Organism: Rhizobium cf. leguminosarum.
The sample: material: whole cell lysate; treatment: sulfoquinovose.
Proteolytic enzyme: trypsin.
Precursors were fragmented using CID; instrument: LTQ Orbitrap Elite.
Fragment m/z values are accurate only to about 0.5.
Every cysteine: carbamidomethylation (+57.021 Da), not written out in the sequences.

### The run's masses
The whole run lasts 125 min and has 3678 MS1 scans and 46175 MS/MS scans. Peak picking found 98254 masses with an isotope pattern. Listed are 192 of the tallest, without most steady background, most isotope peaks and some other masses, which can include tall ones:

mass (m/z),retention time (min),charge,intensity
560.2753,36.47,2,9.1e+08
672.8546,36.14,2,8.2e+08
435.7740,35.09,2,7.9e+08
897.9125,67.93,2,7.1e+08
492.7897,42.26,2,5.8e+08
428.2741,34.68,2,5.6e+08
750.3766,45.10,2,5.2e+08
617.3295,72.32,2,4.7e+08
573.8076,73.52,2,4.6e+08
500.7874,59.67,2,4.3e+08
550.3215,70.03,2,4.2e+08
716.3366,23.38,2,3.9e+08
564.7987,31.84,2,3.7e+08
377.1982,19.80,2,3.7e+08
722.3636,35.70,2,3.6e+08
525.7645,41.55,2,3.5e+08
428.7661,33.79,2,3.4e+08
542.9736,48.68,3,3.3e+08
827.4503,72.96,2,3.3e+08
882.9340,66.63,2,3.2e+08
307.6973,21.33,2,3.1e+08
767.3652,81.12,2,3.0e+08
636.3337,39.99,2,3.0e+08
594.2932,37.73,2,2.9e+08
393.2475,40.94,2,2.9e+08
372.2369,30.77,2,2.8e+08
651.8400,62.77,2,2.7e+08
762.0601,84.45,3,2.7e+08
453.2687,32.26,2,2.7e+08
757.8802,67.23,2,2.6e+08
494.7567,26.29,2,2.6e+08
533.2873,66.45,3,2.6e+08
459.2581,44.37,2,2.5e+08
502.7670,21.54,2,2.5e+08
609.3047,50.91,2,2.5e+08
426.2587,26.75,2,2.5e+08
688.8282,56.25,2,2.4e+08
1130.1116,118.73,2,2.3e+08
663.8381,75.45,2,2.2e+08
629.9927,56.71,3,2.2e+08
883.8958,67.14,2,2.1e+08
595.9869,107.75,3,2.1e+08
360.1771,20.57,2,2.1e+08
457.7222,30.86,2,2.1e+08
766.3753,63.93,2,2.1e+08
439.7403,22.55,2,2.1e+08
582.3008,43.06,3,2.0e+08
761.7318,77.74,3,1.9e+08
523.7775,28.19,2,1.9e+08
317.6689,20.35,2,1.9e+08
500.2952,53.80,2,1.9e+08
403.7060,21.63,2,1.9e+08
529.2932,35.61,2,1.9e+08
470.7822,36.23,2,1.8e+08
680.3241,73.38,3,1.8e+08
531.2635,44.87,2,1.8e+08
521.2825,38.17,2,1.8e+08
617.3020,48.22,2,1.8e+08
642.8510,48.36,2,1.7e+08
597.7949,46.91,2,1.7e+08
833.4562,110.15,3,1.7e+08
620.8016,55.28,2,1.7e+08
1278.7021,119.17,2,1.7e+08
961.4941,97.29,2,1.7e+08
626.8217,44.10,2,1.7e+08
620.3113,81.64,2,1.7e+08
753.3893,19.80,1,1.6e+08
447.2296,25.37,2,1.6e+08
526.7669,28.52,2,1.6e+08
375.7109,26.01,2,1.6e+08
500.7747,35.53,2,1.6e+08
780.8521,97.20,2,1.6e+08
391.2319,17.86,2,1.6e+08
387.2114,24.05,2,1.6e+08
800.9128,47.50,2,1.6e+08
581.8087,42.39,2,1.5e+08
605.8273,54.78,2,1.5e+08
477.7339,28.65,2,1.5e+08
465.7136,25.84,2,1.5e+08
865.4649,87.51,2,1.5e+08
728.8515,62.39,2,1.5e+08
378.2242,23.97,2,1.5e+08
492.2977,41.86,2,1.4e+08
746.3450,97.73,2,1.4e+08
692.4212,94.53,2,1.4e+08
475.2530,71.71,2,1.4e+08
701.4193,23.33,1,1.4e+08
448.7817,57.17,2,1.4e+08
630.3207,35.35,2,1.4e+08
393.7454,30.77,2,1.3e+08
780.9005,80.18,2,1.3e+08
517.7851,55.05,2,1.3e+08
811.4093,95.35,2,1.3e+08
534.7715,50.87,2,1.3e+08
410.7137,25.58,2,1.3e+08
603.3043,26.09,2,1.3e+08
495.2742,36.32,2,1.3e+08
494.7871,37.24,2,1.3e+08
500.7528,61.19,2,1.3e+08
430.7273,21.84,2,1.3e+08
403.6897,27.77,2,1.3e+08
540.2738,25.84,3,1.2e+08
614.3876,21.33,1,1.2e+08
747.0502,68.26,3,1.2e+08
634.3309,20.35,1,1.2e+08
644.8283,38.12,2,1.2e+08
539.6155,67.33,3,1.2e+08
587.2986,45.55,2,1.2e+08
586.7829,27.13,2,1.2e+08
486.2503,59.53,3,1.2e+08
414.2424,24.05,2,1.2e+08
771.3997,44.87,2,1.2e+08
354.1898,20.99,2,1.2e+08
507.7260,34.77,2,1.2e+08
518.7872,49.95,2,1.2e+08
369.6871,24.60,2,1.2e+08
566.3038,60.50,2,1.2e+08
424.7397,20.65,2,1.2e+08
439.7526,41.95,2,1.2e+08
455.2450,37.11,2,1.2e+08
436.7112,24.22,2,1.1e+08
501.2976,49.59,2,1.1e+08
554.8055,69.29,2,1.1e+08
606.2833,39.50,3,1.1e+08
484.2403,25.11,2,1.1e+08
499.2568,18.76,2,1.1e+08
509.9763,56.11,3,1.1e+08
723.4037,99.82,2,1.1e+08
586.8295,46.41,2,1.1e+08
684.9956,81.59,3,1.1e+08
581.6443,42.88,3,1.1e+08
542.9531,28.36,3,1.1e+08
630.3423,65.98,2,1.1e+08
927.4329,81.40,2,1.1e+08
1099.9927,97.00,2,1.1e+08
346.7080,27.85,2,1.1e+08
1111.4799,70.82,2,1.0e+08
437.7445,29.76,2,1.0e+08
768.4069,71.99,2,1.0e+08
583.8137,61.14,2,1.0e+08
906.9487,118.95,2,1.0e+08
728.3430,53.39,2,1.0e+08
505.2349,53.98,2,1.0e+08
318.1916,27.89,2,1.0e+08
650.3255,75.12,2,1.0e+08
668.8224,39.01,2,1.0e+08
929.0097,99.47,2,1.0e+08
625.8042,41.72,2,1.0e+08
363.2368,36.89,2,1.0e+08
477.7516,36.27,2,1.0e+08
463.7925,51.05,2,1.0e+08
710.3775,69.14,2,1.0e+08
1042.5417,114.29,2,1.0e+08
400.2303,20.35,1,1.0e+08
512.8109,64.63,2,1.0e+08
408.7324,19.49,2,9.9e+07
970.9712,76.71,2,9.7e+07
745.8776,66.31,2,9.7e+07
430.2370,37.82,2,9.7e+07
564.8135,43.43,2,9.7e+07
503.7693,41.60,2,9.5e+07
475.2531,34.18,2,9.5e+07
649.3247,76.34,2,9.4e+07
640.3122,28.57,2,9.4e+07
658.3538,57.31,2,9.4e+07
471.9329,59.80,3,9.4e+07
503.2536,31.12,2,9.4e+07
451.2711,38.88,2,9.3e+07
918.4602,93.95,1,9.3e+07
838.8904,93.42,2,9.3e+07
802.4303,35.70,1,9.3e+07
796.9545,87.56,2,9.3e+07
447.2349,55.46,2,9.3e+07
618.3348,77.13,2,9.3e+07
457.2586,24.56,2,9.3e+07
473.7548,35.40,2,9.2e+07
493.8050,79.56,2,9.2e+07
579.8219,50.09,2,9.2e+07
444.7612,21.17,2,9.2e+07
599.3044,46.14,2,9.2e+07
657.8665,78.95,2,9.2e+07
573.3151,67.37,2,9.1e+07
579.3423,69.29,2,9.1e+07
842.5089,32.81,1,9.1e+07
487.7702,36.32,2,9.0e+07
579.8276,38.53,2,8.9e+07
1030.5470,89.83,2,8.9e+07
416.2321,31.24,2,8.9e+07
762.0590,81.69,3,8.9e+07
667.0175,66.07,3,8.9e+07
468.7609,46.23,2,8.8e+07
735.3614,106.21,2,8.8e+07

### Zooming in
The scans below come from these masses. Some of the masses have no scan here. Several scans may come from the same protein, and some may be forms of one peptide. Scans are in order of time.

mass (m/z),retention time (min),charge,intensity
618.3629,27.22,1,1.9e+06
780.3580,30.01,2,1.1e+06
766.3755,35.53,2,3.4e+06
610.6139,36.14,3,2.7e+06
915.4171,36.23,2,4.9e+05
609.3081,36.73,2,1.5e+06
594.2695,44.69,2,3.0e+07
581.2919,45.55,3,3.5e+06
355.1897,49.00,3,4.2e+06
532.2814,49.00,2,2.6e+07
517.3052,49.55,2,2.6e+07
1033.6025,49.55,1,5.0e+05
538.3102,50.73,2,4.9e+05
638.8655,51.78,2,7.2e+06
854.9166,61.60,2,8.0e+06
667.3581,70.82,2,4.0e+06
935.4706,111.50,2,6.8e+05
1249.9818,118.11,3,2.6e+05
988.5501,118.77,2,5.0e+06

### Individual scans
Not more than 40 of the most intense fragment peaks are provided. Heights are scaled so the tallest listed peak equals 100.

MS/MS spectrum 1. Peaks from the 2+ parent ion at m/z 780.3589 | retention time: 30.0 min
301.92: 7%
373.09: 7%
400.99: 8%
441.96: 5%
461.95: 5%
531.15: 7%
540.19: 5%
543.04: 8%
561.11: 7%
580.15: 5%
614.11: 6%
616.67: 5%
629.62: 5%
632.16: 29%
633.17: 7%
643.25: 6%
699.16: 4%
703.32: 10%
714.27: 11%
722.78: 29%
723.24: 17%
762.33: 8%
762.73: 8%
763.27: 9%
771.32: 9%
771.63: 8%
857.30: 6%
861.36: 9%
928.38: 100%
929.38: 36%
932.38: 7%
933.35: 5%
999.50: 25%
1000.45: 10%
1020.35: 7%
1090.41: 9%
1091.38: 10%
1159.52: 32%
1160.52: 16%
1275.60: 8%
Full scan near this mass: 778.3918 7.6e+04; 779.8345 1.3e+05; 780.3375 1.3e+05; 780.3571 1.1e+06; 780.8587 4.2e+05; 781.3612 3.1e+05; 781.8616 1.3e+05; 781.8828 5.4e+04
Assigned peaks: 531.15 y5+; 703.32 y7+ +AT; 928.38 y10+ +PGA; 999.50 y11+ +A; 1159.52 y12+ +C; 580.15 y12++; 722.78 y15++ +DAV; 301.92 b3+ +DDA; 400.99 b4+ +V; 561.11 b5+ +C; 632.16 b6+ +A; 857.30 b9+ +PGA; 543.04 b5-H2O+; 614.11 b6-H2O+; 714.27 y15-H2O++ or y15-NH3++; 771.32 precursor-H2O++; 633.17 b6+ isotope; 929.38 y10+ isotope; 1000.45 y11+ isotope; 1160.52 y12+ isotope
Match: DDAVCAPGAATGTTPR
Confidence: 0.99
Protein: Cyclic di-GMP-binding protein (HLI17_06950, A0A7Y2R2J3, Rhizobium laguerreae)

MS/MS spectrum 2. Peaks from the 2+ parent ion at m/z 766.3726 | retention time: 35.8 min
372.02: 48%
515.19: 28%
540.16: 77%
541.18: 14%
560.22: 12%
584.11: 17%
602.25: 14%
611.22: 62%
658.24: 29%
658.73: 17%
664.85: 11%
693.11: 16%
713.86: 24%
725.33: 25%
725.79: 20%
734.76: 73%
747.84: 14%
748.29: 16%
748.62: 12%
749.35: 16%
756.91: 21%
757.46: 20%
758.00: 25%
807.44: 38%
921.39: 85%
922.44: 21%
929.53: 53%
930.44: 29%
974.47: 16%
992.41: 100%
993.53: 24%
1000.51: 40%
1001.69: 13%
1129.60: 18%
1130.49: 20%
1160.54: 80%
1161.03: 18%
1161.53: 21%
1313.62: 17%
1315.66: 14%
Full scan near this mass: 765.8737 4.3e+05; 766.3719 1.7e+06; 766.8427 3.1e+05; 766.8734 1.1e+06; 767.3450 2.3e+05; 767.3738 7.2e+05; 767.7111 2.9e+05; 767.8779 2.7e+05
Assigned peaks: 372.02 y3+ +PQQ; 540.16 y5+ +PA; 611.22 y6+ +A; 807.44 y8+ +PV; 725.33 b7+; 921.39 b9+ +PV; 992.41 b10+ +A; 1160.54 b12+ +PA; 974.47 b10-H2O+; 757.46 precursor-H2O++; 541.18 y5+ isotope; 922.44 b9+ isotope; 993.53 b10+ isotope
Match: QPEPGSEPVAPAPQQ
Confidence: 0.90
Protein: Parvulin-like PPIase (A4U53_22500, A0A179BS68, Rhizobium leguminosarum)

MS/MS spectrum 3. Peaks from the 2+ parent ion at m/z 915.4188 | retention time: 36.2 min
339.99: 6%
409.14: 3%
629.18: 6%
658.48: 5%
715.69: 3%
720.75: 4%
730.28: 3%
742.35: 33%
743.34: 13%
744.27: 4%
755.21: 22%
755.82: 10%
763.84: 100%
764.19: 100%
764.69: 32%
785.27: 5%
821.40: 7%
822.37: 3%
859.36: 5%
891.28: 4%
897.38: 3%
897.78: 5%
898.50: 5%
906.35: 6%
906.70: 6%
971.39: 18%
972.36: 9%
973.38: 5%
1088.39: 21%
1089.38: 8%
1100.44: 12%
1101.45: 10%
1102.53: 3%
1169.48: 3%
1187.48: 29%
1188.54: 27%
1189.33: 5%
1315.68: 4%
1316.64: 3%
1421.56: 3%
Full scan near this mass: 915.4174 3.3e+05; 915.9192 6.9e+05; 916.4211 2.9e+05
Assigned peaks: 409.14 y3+ +FSR; 629.18 y5+ +GY; 742.35 y6+ +L; 971.39 y9+ +GGD; 1100.44 y10+ +E; 1187.48 y11+ +S; 1315.68 y12+ +K; 658.48 y12++; 763.84 y14++ +PN; 821.40 y15++ +D; 730.28 b7+; 859.36 b8+ +E; 973.38 b10+ +GG; 1088.39 b11+ +D; 1421.56 b14+ +LGY; 897.38 y8-NH3+; 1169.48 y11-H2O+; 906.35 precursor-H2O++; 743.34 y6+ isotope; 972.36 y9+ isotope; 1089.38 b11+ isotope; 1101.45 y10+ isotope; 1316.64 y12+ isotope
Match: STDPNKSEGGDLGYFSR
Confidence: 0.99
Protein: Parvulin-like PPIase (A4U53_22500, A0A179BS68, Rhizobium leguminosarum)

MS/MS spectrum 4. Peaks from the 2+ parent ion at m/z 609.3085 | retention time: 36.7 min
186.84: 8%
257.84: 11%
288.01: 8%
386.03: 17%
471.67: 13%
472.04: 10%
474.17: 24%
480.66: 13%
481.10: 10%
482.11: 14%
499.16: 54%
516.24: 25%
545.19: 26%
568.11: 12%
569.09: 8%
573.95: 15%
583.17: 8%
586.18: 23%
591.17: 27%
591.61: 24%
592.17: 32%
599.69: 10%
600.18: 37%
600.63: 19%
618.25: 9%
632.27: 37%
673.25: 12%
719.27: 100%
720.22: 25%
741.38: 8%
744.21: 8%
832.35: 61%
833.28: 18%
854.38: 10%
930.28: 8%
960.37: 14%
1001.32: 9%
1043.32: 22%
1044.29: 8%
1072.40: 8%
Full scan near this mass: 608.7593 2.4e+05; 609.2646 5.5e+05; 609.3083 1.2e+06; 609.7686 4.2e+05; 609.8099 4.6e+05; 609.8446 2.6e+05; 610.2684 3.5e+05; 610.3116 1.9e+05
Assigned peaks: 288.01 y2+ +IR; 474.17 y4+ +DA; 545.19 y5+ +A; 632.27 y6+ +S; 719.27 y7+ +S; 832.35 y8+ +L; 960.37 y9+ +Q; 480.66 y9++; 516.24 y10++ +A; 186.84 b2+ +DA; 386.03 b4+ +AQ; 499.16 b5+ +L; 586.18 b6+ +S; 673.25 b7+ +S; 744.21 b8+ +A; 930.28 b10+ +DA; 1043.32 b11+ +I; 471.67 y9-H2O++; 481.10 b5-H2O+; 482.11 b5-NH3+; 568.11 b6-H2O+; 600.18 precursor-H2O++; 720.22 y7+ isotope; 833.28 y8+ isotope; 1044.29 b11+ isotope
Match: DAAQLSSADAIR
Confidence: 0.99
Protein: Cyclic di-GMP-binding protein (HLI17_06950, A0A7Y2R2J3, Rhizobium laguerreae)

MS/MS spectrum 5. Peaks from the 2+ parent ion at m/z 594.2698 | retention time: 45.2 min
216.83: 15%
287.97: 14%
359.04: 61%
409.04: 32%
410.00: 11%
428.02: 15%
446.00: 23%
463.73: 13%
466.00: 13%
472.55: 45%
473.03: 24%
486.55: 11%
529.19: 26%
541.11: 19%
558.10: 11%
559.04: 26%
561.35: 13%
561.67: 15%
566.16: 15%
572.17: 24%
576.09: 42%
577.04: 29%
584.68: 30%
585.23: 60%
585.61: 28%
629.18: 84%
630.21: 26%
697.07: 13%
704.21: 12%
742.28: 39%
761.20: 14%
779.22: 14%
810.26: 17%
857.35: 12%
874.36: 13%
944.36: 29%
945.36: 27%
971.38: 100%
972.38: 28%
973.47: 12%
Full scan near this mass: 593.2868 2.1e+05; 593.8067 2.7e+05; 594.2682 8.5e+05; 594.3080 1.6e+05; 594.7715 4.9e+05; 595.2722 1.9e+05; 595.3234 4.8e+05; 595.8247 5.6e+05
Compared with scan 3, the neutral mass is about 642.30 Da lighter. The peaks in common include scan 3's y3+, y5+, y6+ and y9+. Shifted by that mass: scan 3's b8+ to 216.83 (b2+ here), b11+ to 446.00 (b5+ here), b14+ to 779.22 (b8+ here).
Assigned peaks: 409.04 y3+ +FSR; 572.17 y4+ +Y; 629.18 y5+ +G; 742.28 y6+ +L; 857.35 y7+ +D; 971.38 y9+ +GG; 216.83 b2+ +SE; 446.00 b5+ +GGD; 559.04 b6+ +L; 779.22 b8+ +GY; 428.02 b5-H2O+; 541.11 b6-H2O+; 761.20 b8-H2O+; 585.23 precursor-H2O++; 410.00 y3+ isotope; 630.21 y5+ isotope; 972.38 y9+ isotope
Match: SEGGDLGYFSR
Confidence: 0.99
Protein: Parvulin-like PPIase (A4U53_22500, A0A179BS68, Rhizobium leguminosarum)

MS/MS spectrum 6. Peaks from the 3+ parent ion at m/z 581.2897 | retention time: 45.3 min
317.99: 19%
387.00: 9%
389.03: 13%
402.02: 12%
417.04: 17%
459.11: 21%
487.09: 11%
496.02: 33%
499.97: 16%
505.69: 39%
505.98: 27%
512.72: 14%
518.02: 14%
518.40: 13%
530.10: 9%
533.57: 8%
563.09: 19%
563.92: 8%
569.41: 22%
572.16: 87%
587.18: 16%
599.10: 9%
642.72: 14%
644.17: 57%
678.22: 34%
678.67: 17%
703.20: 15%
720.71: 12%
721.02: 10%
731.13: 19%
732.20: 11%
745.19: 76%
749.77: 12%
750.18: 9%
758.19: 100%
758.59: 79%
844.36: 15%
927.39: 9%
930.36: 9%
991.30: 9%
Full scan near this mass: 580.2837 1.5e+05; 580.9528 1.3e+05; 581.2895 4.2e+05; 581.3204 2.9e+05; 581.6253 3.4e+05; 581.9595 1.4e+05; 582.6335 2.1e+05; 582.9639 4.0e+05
Assigned peaks: 642.72 y12++; 678.22 y13++ +A; 758.19 y14++ +C
Match: LLCASPDYLAAHGEPK
Confidence: 0.90
Protein: HTH-type transcriptional regulator TtuA (ELI03_02425, A0A4Q8XV83, Rhizobium leguminosarum)

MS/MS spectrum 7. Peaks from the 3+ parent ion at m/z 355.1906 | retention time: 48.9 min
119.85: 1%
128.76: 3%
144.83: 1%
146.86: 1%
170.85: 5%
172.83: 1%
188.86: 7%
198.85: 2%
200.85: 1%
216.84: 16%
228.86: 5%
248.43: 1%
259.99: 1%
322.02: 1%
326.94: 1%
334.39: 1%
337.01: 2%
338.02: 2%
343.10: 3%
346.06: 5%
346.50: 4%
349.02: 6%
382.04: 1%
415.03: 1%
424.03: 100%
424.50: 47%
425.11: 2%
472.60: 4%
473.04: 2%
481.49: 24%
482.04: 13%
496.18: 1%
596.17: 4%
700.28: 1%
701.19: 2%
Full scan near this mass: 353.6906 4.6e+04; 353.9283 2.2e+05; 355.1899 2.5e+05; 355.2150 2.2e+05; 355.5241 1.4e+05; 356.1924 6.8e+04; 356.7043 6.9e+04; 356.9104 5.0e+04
Assigned peaks: 424.03 y7++; 481.49 y8++ +D; 216.84 b2+ +TD; 472.60 y8-H2O++; 346.06 b3-H2O+; 188.86 a2+
Match: TDFGFHVIK
Confidence: 0.99
Protein: Parvulin-like PPIase (A4U53_22500, A0A179BS68, Rhizobium leguminosarum)

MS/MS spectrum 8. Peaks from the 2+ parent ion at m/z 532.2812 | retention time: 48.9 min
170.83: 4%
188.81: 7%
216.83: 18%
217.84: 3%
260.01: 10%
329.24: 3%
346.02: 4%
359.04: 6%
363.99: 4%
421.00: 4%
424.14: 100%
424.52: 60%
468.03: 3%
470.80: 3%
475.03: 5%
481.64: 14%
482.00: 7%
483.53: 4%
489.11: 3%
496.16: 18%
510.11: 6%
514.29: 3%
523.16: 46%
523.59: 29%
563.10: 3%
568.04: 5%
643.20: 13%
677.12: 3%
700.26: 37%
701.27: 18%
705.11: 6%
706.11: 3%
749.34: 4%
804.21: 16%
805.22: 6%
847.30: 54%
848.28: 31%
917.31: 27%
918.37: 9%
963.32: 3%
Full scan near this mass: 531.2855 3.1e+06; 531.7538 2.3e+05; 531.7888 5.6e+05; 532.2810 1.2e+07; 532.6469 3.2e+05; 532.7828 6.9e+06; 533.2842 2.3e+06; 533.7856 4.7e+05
Same neutral mass as scan 7, in a different charge state and at about the same time. The peaks in common include that scan's b2+, y7++ and y8++.
Assigned peaks: 260.01 y2+ +IK; 359.04 y3+ +V; 496.16 y4+ +H; 643.20 y5+ +F; 700.26 y6+ +G; 847.30 y7+ +F; 424.14 y7++; 481.64 y8++ +D; 216.83 b2+ +TD; 363.99 b3+ +F; 421.00 b4+ +G; 568.04 b5+ +F; 705.11 b6+ +H; 804.21 b7+ +V; 917.31 b8+ +I; 346.02 b3-H2O+; 188.81 a2+; 677.12 a6+; 523.16 precursor-H2O++; 701.27 y6+ isotope; 706.11 b6+ isotope; 805.22 b7+ isotope; 848.28 y7+ isotope; 918.37 b8+ isotope
Match: TDFGFHVIK
Confidence: 0.99
Protein: Parvulin-like PPIase (A4U53_22500, A0A179BS68, Rhizobium leguminosarum)

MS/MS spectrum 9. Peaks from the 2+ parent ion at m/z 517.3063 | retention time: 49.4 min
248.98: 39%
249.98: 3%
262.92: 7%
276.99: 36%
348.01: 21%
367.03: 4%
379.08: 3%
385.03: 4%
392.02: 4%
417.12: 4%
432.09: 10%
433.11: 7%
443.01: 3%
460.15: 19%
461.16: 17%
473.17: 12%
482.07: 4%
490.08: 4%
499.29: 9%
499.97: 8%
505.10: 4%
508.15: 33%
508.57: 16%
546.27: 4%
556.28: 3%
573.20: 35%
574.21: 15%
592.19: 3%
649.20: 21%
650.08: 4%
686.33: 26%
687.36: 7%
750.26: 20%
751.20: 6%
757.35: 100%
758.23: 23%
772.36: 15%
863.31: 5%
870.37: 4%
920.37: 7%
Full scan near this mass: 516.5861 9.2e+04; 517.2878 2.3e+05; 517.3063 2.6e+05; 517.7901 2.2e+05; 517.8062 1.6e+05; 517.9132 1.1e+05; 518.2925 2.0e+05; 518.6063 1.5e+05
Assigned peaks: 460.15 y4+; 573.20 y5+ +L; 686.33 y6+ +L; 757.35 y7+ +A; 379.08 y7++; 276.99 b2+ +YL; 348.01 b3+ +A; 248.98 a2+; 546.27 a5+; 508.15 precursor-H2O++; 687.36 y6+ isotope; 758.23 y7+ isotope
Match: YLALLNQAK
Confidence: 0.99
Protein: Parvulin-like PPIase (A4U53_22500, A0A179BS68, Rhizobium leguminosarum)

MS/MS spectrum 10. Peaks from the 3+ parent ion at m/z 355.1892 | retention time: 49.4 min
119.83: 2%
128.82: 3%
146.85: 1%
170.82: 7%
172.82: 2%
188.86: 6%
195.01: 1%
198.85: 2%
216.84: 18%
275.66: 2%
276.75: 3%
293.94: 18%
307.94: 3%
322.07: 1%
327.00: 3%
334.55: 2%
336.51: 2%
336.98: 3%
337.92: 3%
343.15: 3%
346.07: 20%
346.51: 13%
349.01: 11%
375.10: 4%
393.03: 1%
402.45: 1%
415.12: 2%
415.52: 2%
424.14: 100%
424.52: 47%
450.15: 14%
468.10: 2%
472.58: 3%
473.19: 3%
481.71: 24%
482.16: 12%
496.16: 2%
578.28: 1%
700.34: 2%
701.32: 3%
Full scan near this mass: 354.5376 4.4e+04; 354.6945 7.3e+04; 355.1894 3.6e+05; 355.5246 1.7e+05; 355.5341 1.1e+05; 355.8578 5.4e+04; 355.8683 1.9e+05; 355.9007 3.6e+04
The same neutral mass as scan 8, in a different charge state and at about the same time. Shared peaks include scan 8's b2+, y7++ and y8++.
Assigned peaks: 424.14 y7++; 481.71 y8++ +D; 216.84 b2+ +TD; 346.07 b3-H2O+; 450.15 b8-H2O++
Match: TDFGFHVIK
Confidence: 0.99
Protein: Parvulin-like PPIase (A4U53_22500, A0A179BS68, Rhizobium leguminosarum)

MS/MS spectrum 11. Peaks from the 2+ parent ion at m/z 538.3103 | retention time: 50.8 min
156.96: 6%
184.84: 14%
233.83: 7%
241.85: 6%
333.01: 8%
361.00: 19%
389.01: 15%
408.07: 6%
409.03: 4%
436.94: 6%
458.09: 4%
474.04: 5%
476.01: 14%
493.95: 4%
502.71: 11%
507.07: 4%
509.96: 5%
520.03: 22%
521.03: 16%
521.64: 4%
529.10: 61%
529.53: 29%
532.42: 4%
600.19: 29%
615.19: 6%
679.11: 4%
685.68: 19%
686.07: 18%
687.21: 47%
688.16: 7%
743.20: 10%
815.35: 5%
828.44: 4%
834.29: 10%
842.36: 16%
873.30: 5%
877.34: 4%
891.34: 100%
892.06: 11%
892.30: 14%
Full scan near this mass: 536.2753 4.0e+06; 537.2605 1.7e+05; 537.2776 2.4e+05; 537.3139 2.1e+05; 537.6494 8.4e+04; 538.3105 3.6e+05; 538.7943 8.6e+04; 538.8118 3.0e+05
Assigned peaks: 233.83 y2+ +SK; 333.01 y3+ +V; 600.19 y6+ +PAV; 687.21 y7+ +S; 834.29 y8+ +F; 891.34 y9+ +G; 502.71 y10++ +L; 184.84 b2+ +AL; 241.85 b3+ +G; 389.01 b4+ +F; 476.01 b5+ +S; 743.20 b8+ +PAV; 842.36 b9+ +V; 873.30 y9-H2O+; 458.09 b5-H2O+; 156.96 a2+; 361.00 a4+; 529.10 precursor-H2O++; 688.16 y7+ isotope
Match: ALGFSPAVVSK
Confidence: 0.99
Protein: HTH-type transcriptional regulator TtuA (ELI03_02425, A0A4Q8XV83, Rhizobium leguminosarum)

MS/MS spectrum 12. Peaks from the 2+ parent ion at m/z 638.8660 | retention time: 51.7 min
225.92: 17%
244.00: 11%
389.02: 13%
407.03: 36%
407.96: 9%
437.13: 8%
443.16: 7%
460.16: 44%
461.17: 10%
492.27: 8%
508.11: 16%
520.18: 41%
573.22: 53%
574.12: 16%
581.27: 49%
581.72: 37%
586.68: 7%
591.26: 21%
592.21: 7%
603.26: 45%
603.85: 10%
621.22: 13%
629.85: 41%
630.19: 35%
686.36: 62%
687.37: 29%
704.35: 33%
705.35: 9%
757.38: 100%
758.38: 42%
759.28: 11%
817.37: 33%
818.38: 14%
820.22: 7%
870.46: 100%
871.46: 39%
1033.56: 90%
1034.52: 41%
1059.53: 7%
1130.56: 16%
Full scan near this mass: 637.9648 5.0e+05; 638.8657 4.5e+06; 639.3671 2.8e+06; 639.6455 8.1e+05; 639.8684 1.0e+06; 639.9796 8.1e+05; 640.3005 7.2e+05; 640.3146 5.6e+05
Compared with scan 9, the neutral mass is about 243.12 Da heavier. Recurring here: scan 9's y4+, y5+, y6+ and y7+. Shifted by that mass: that scan's b2+ to 520.18 (b4+ here), b3+ to 591.26 (b5+ here).
Assigned peaks: 460.16 y4+; 573.22 y5+ +L; 686.36 y6+ +L; 757.38 y7+ +A; 870.46 y8+ +L; 1033.56 y9+ +Y; 581.27 y10++ +K; 244.00 b2+ +DK; 407.03 b3+ +Y; 520.18 b4+ +L; 591.26 b5+ +A; 704.35 b6+ +L; 817.37 b7+ +L; 1059.53 b9+ +NQ; 1130.56 b10+ +A; 443.16 y4-NH3+; 225.92 b2-H2O+; 389.02 b3-H2O+; 492.27 a4+; 629.85 precursor-H2O++; 407.96 b3+ isotope; 461.17 y4+ isotope; 574.12 y5+ isotope; 592.21 b5+ isotope; 687.37 y6+ isotope; 705.35 b6+ isotope; 758.38 y7+ isotope; 818.38 b7+ isotope; 871.46 y8+ isotope; 1034.52 y9+ isotope
Match: DKYLALLNQAK
Confidence: 0.99
Protein: Parvulin-like PPIase (A4U53_22500, A0A179BS68, Rhizobium leguminosarum)

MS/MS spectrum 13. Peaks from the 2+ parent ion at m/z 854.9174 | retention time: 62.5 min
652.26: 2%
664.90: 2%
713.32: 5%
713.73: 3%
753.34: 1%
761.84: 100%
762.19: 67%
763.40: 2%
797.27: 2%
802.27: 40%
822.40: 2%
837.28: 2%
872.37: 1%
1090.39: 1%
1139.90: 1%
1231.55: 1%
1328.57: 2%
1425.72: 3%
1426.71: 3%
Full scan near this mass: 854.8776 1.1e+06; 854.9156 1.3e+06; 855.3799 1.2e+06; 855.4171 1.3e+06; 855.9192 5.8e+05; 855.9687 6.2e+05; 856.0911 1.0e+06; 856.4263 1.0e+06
Assigned peaks: 1328.57 y11+; 1425.72 y12+ +P; 713.32 y12++; 761.84 y13++ +P; 837.28 b8+; 1426.71 y12+ isotope
Match: DAPPPPFDQVQDQVR
Confidence: 0.90
Protein: Parvulin-like PPIase (A4U53_22500, A0A179BS68, Rhizobium leguminosarum)

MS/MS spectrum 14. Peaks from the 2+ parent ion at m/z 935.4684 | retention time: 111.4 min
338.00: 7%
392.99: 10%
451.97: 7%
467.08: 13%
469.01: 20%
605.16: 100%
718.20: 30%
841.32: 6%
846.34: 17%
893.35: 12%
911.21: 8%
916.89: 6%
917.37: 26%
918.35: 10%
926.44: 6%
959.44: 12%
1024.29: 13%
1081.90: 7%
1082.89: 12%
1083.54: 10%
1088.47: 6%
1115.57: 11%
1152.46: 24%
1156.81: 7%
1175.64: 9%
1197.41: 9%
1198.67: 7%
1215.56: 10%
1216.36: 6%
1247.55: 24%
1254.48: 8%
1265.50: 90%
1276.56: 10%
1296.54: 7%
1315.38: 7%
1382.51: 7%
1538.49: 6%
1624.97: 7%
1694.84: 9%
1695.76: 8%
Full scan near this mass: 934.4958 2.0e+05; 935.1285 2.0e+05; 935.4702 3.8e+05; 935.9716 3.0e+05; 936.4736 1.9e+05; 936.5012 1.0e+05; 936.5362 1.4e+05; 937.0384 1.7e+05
Assigned peaks: 392.99 y3+ +FAR; 605.16 y5+ +PD; 718.20 y6+ +I; 846.34 y7+ +Q; 959.44 y8+ +L; 1088.47 y9+ +E; 1175.64 y10+ +S; 1276.56 y11+ +T; 1538.49 y13+ +FD; 911.21 b8+; 1024.29 b9+ +L; 1152.46 b10+ +Q; 1265.50 b11+ +I; 1695.76 b15+; 893.35 b8-H2O+; 1247.55 b11-H2O+; 926.44 precursor-H2O++
Match: FALFDTSELQIPDFAR
Confidence: 0.99
Protein: Cyclic di-GMP-binding protein (HLI17_06950, A0A7Y2R2J3, Rhizobium laguerreae)

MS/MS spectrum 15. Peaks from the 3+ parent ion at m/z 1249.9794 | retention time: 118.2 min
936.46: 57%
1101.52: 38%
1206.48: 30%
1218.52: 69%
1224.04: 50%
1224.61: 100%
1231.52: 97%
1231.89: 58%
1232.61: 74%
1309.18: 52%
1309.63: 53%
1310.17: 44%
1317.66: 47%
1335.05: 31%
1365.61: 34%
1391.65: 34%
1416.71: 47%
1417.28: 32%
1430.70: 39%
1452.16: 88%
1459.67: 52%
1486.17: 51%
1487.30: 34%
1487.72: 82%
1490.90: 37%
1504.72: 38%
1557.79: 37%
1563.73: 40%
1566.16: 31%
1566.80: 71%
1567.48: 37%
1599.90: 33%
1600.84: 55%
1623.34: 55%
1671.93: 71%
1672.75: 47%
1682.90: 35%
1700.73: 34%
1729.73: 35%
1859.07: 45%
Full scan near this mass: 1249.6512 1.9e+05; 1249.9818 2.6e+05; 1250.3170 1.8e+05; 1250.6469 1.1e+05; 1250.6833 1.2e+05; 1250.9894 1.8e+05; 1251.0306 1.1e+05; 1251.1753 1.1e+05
Assigned peaks: 1101.52 y11+; 1224.61 y24++; 1309.63 y26++ +LG; 1416.71 y28++ +TL; 1452.16 y29++ +A; 1487.72 y30++ +A; 1566.80 y32++ +SA; 1623.34 y33++ +L; 1459.67 b30++; 1700.73 b35++; 1729.73 b36++ +G
Match: VDADTLSAAATLLGQMAITAGHPIVVETVASPN[+0.9840]AIGDR at M+1
Confidence: 0.50
Not ruled out: none of these (prob. 0.50)
Protein: Cyclic di-GMP-binding protein (HLI17_06950, A0A7Y2R2J3, Rhizobium laguerreae), if the peptide is right

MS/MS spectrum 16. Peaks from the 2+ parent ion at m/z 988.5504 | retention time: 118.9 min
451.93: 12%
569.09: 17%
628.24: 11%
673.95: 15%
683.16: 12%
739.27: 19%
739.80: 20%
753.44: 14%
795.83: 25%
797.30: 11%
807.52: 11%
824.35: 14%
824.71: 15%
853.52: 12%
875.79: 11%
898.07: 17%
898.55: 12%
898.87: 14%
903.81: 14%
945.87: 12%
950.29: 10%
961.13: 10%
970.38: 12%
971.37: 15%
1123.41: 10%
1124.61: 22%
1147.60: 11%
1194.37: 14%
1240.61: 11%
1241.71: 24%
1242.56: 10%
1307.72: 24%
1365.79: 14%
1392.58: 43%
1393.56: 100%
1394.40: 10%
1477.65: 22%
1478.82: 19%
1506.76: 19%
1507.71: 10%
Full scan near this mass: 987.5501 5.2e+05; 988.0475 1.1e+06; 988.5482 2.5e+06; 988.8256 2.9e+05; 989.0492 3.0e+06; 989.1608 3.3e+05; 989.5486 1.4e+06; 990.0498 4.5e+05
Assigned peaks: no ion series assigned
Match: unidentified

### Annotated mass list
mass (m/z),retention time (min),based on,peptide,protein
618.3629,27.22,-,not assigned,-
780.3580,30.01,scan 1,DDAVCAPGAATGTTPR,Cyclic di-GMP-binding protein (A0A7Y2R2J3)
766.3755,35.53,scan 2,QPEPGSEPVAPAPQQ,Parvulin-like PPIase (A0A179BS68)
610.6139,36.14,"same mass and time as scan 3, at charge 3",STDPNKSEGGDLGYFSR,Parvulin-like PPIase (A0A179BS68)
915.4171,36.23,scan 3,STDPNKSEGGDLGYFSR,Parvulin-like PPIase (A0A179BS68)
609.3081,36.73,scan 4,DAAQLSSADAIR,Cyclic di-GMP-binding protein (A0A7Y2R2J3)
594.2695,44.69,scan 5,SEGGDLGYFSR,Parvulin-like PPIase (A0A179BS68)
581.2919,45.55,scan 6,LLCASPDYLAAHGEPK,HTH-type transcriptional regulator TtuA (A0A4Q8XV83)
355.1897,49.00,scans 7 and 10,TDFGFHVIK,Parvulin-like PPIase (A0A179BS68)
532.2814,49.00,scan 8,TDFGFHVIK,Parvulin-like PPIase (A0A179BS68)
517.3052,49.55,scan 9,YLALLNQAK,Parvulin-like PPIase (A0A179BS68)
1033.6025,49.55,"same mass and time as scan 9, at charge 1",YLALLNQAK,Parvulin-like PPIase (A0A179BS68)
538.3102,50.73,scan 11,ALGFSPAVVSK,HTH-type transcriptional regulator TtuA (A0A4Q8XV83)
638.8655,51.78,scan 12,DKYLALLNQAK,Parvulin-like PPIase (A0A179BS68)
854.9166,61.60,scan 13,DAPPPPFDQVQDQVR,Parvulin-like PPIase (A0A179BS68)
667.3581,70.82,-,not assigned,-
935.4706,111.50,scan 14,FALFDTSELQIPDFAR,Cyclic di-GMP-binding protein (A0A7Y2R2J3)
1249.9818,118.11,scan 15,VDADTLSAAATLLGQMAITAGHPIVVETVASPN[+0.9840]AIGDR at M+1 (uncertain),"Cyclic di-GMP-binding protein (A0A7Y2R2J3), if the peptide is right"
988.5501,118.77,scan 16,not assigned,-

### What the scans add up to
- Scans 1, 4 and 14: 3 peptides of Cyclic di-GMP-binding protein (HLI17_06950, A0A7Y2R2J3, Rhizobium laguerreae). These scans cover residues 246-257 and 515-546 of its 829 residues. Scan 15 may belong here too.
- Scans 2, 3, 5, 7, 8, 9, 10, 12 and 13: 7 peptides of Parvulin-like PPIase (A4U53_22500, A0A179BS68, Rhizobium leguminosarum). These scans cover residues 171-187, 213-221, 227-241, 247-257 and 279-293 of its 293 residues.
- Scans 6 and 11: 2 peptides of HTH-type transcriptional regulator TtuA (ELI03_02425, A0A4Q8XV83, Rhizobium leguminosarum). These scans cover residues 25-35 and 164-179 of its 298 residues.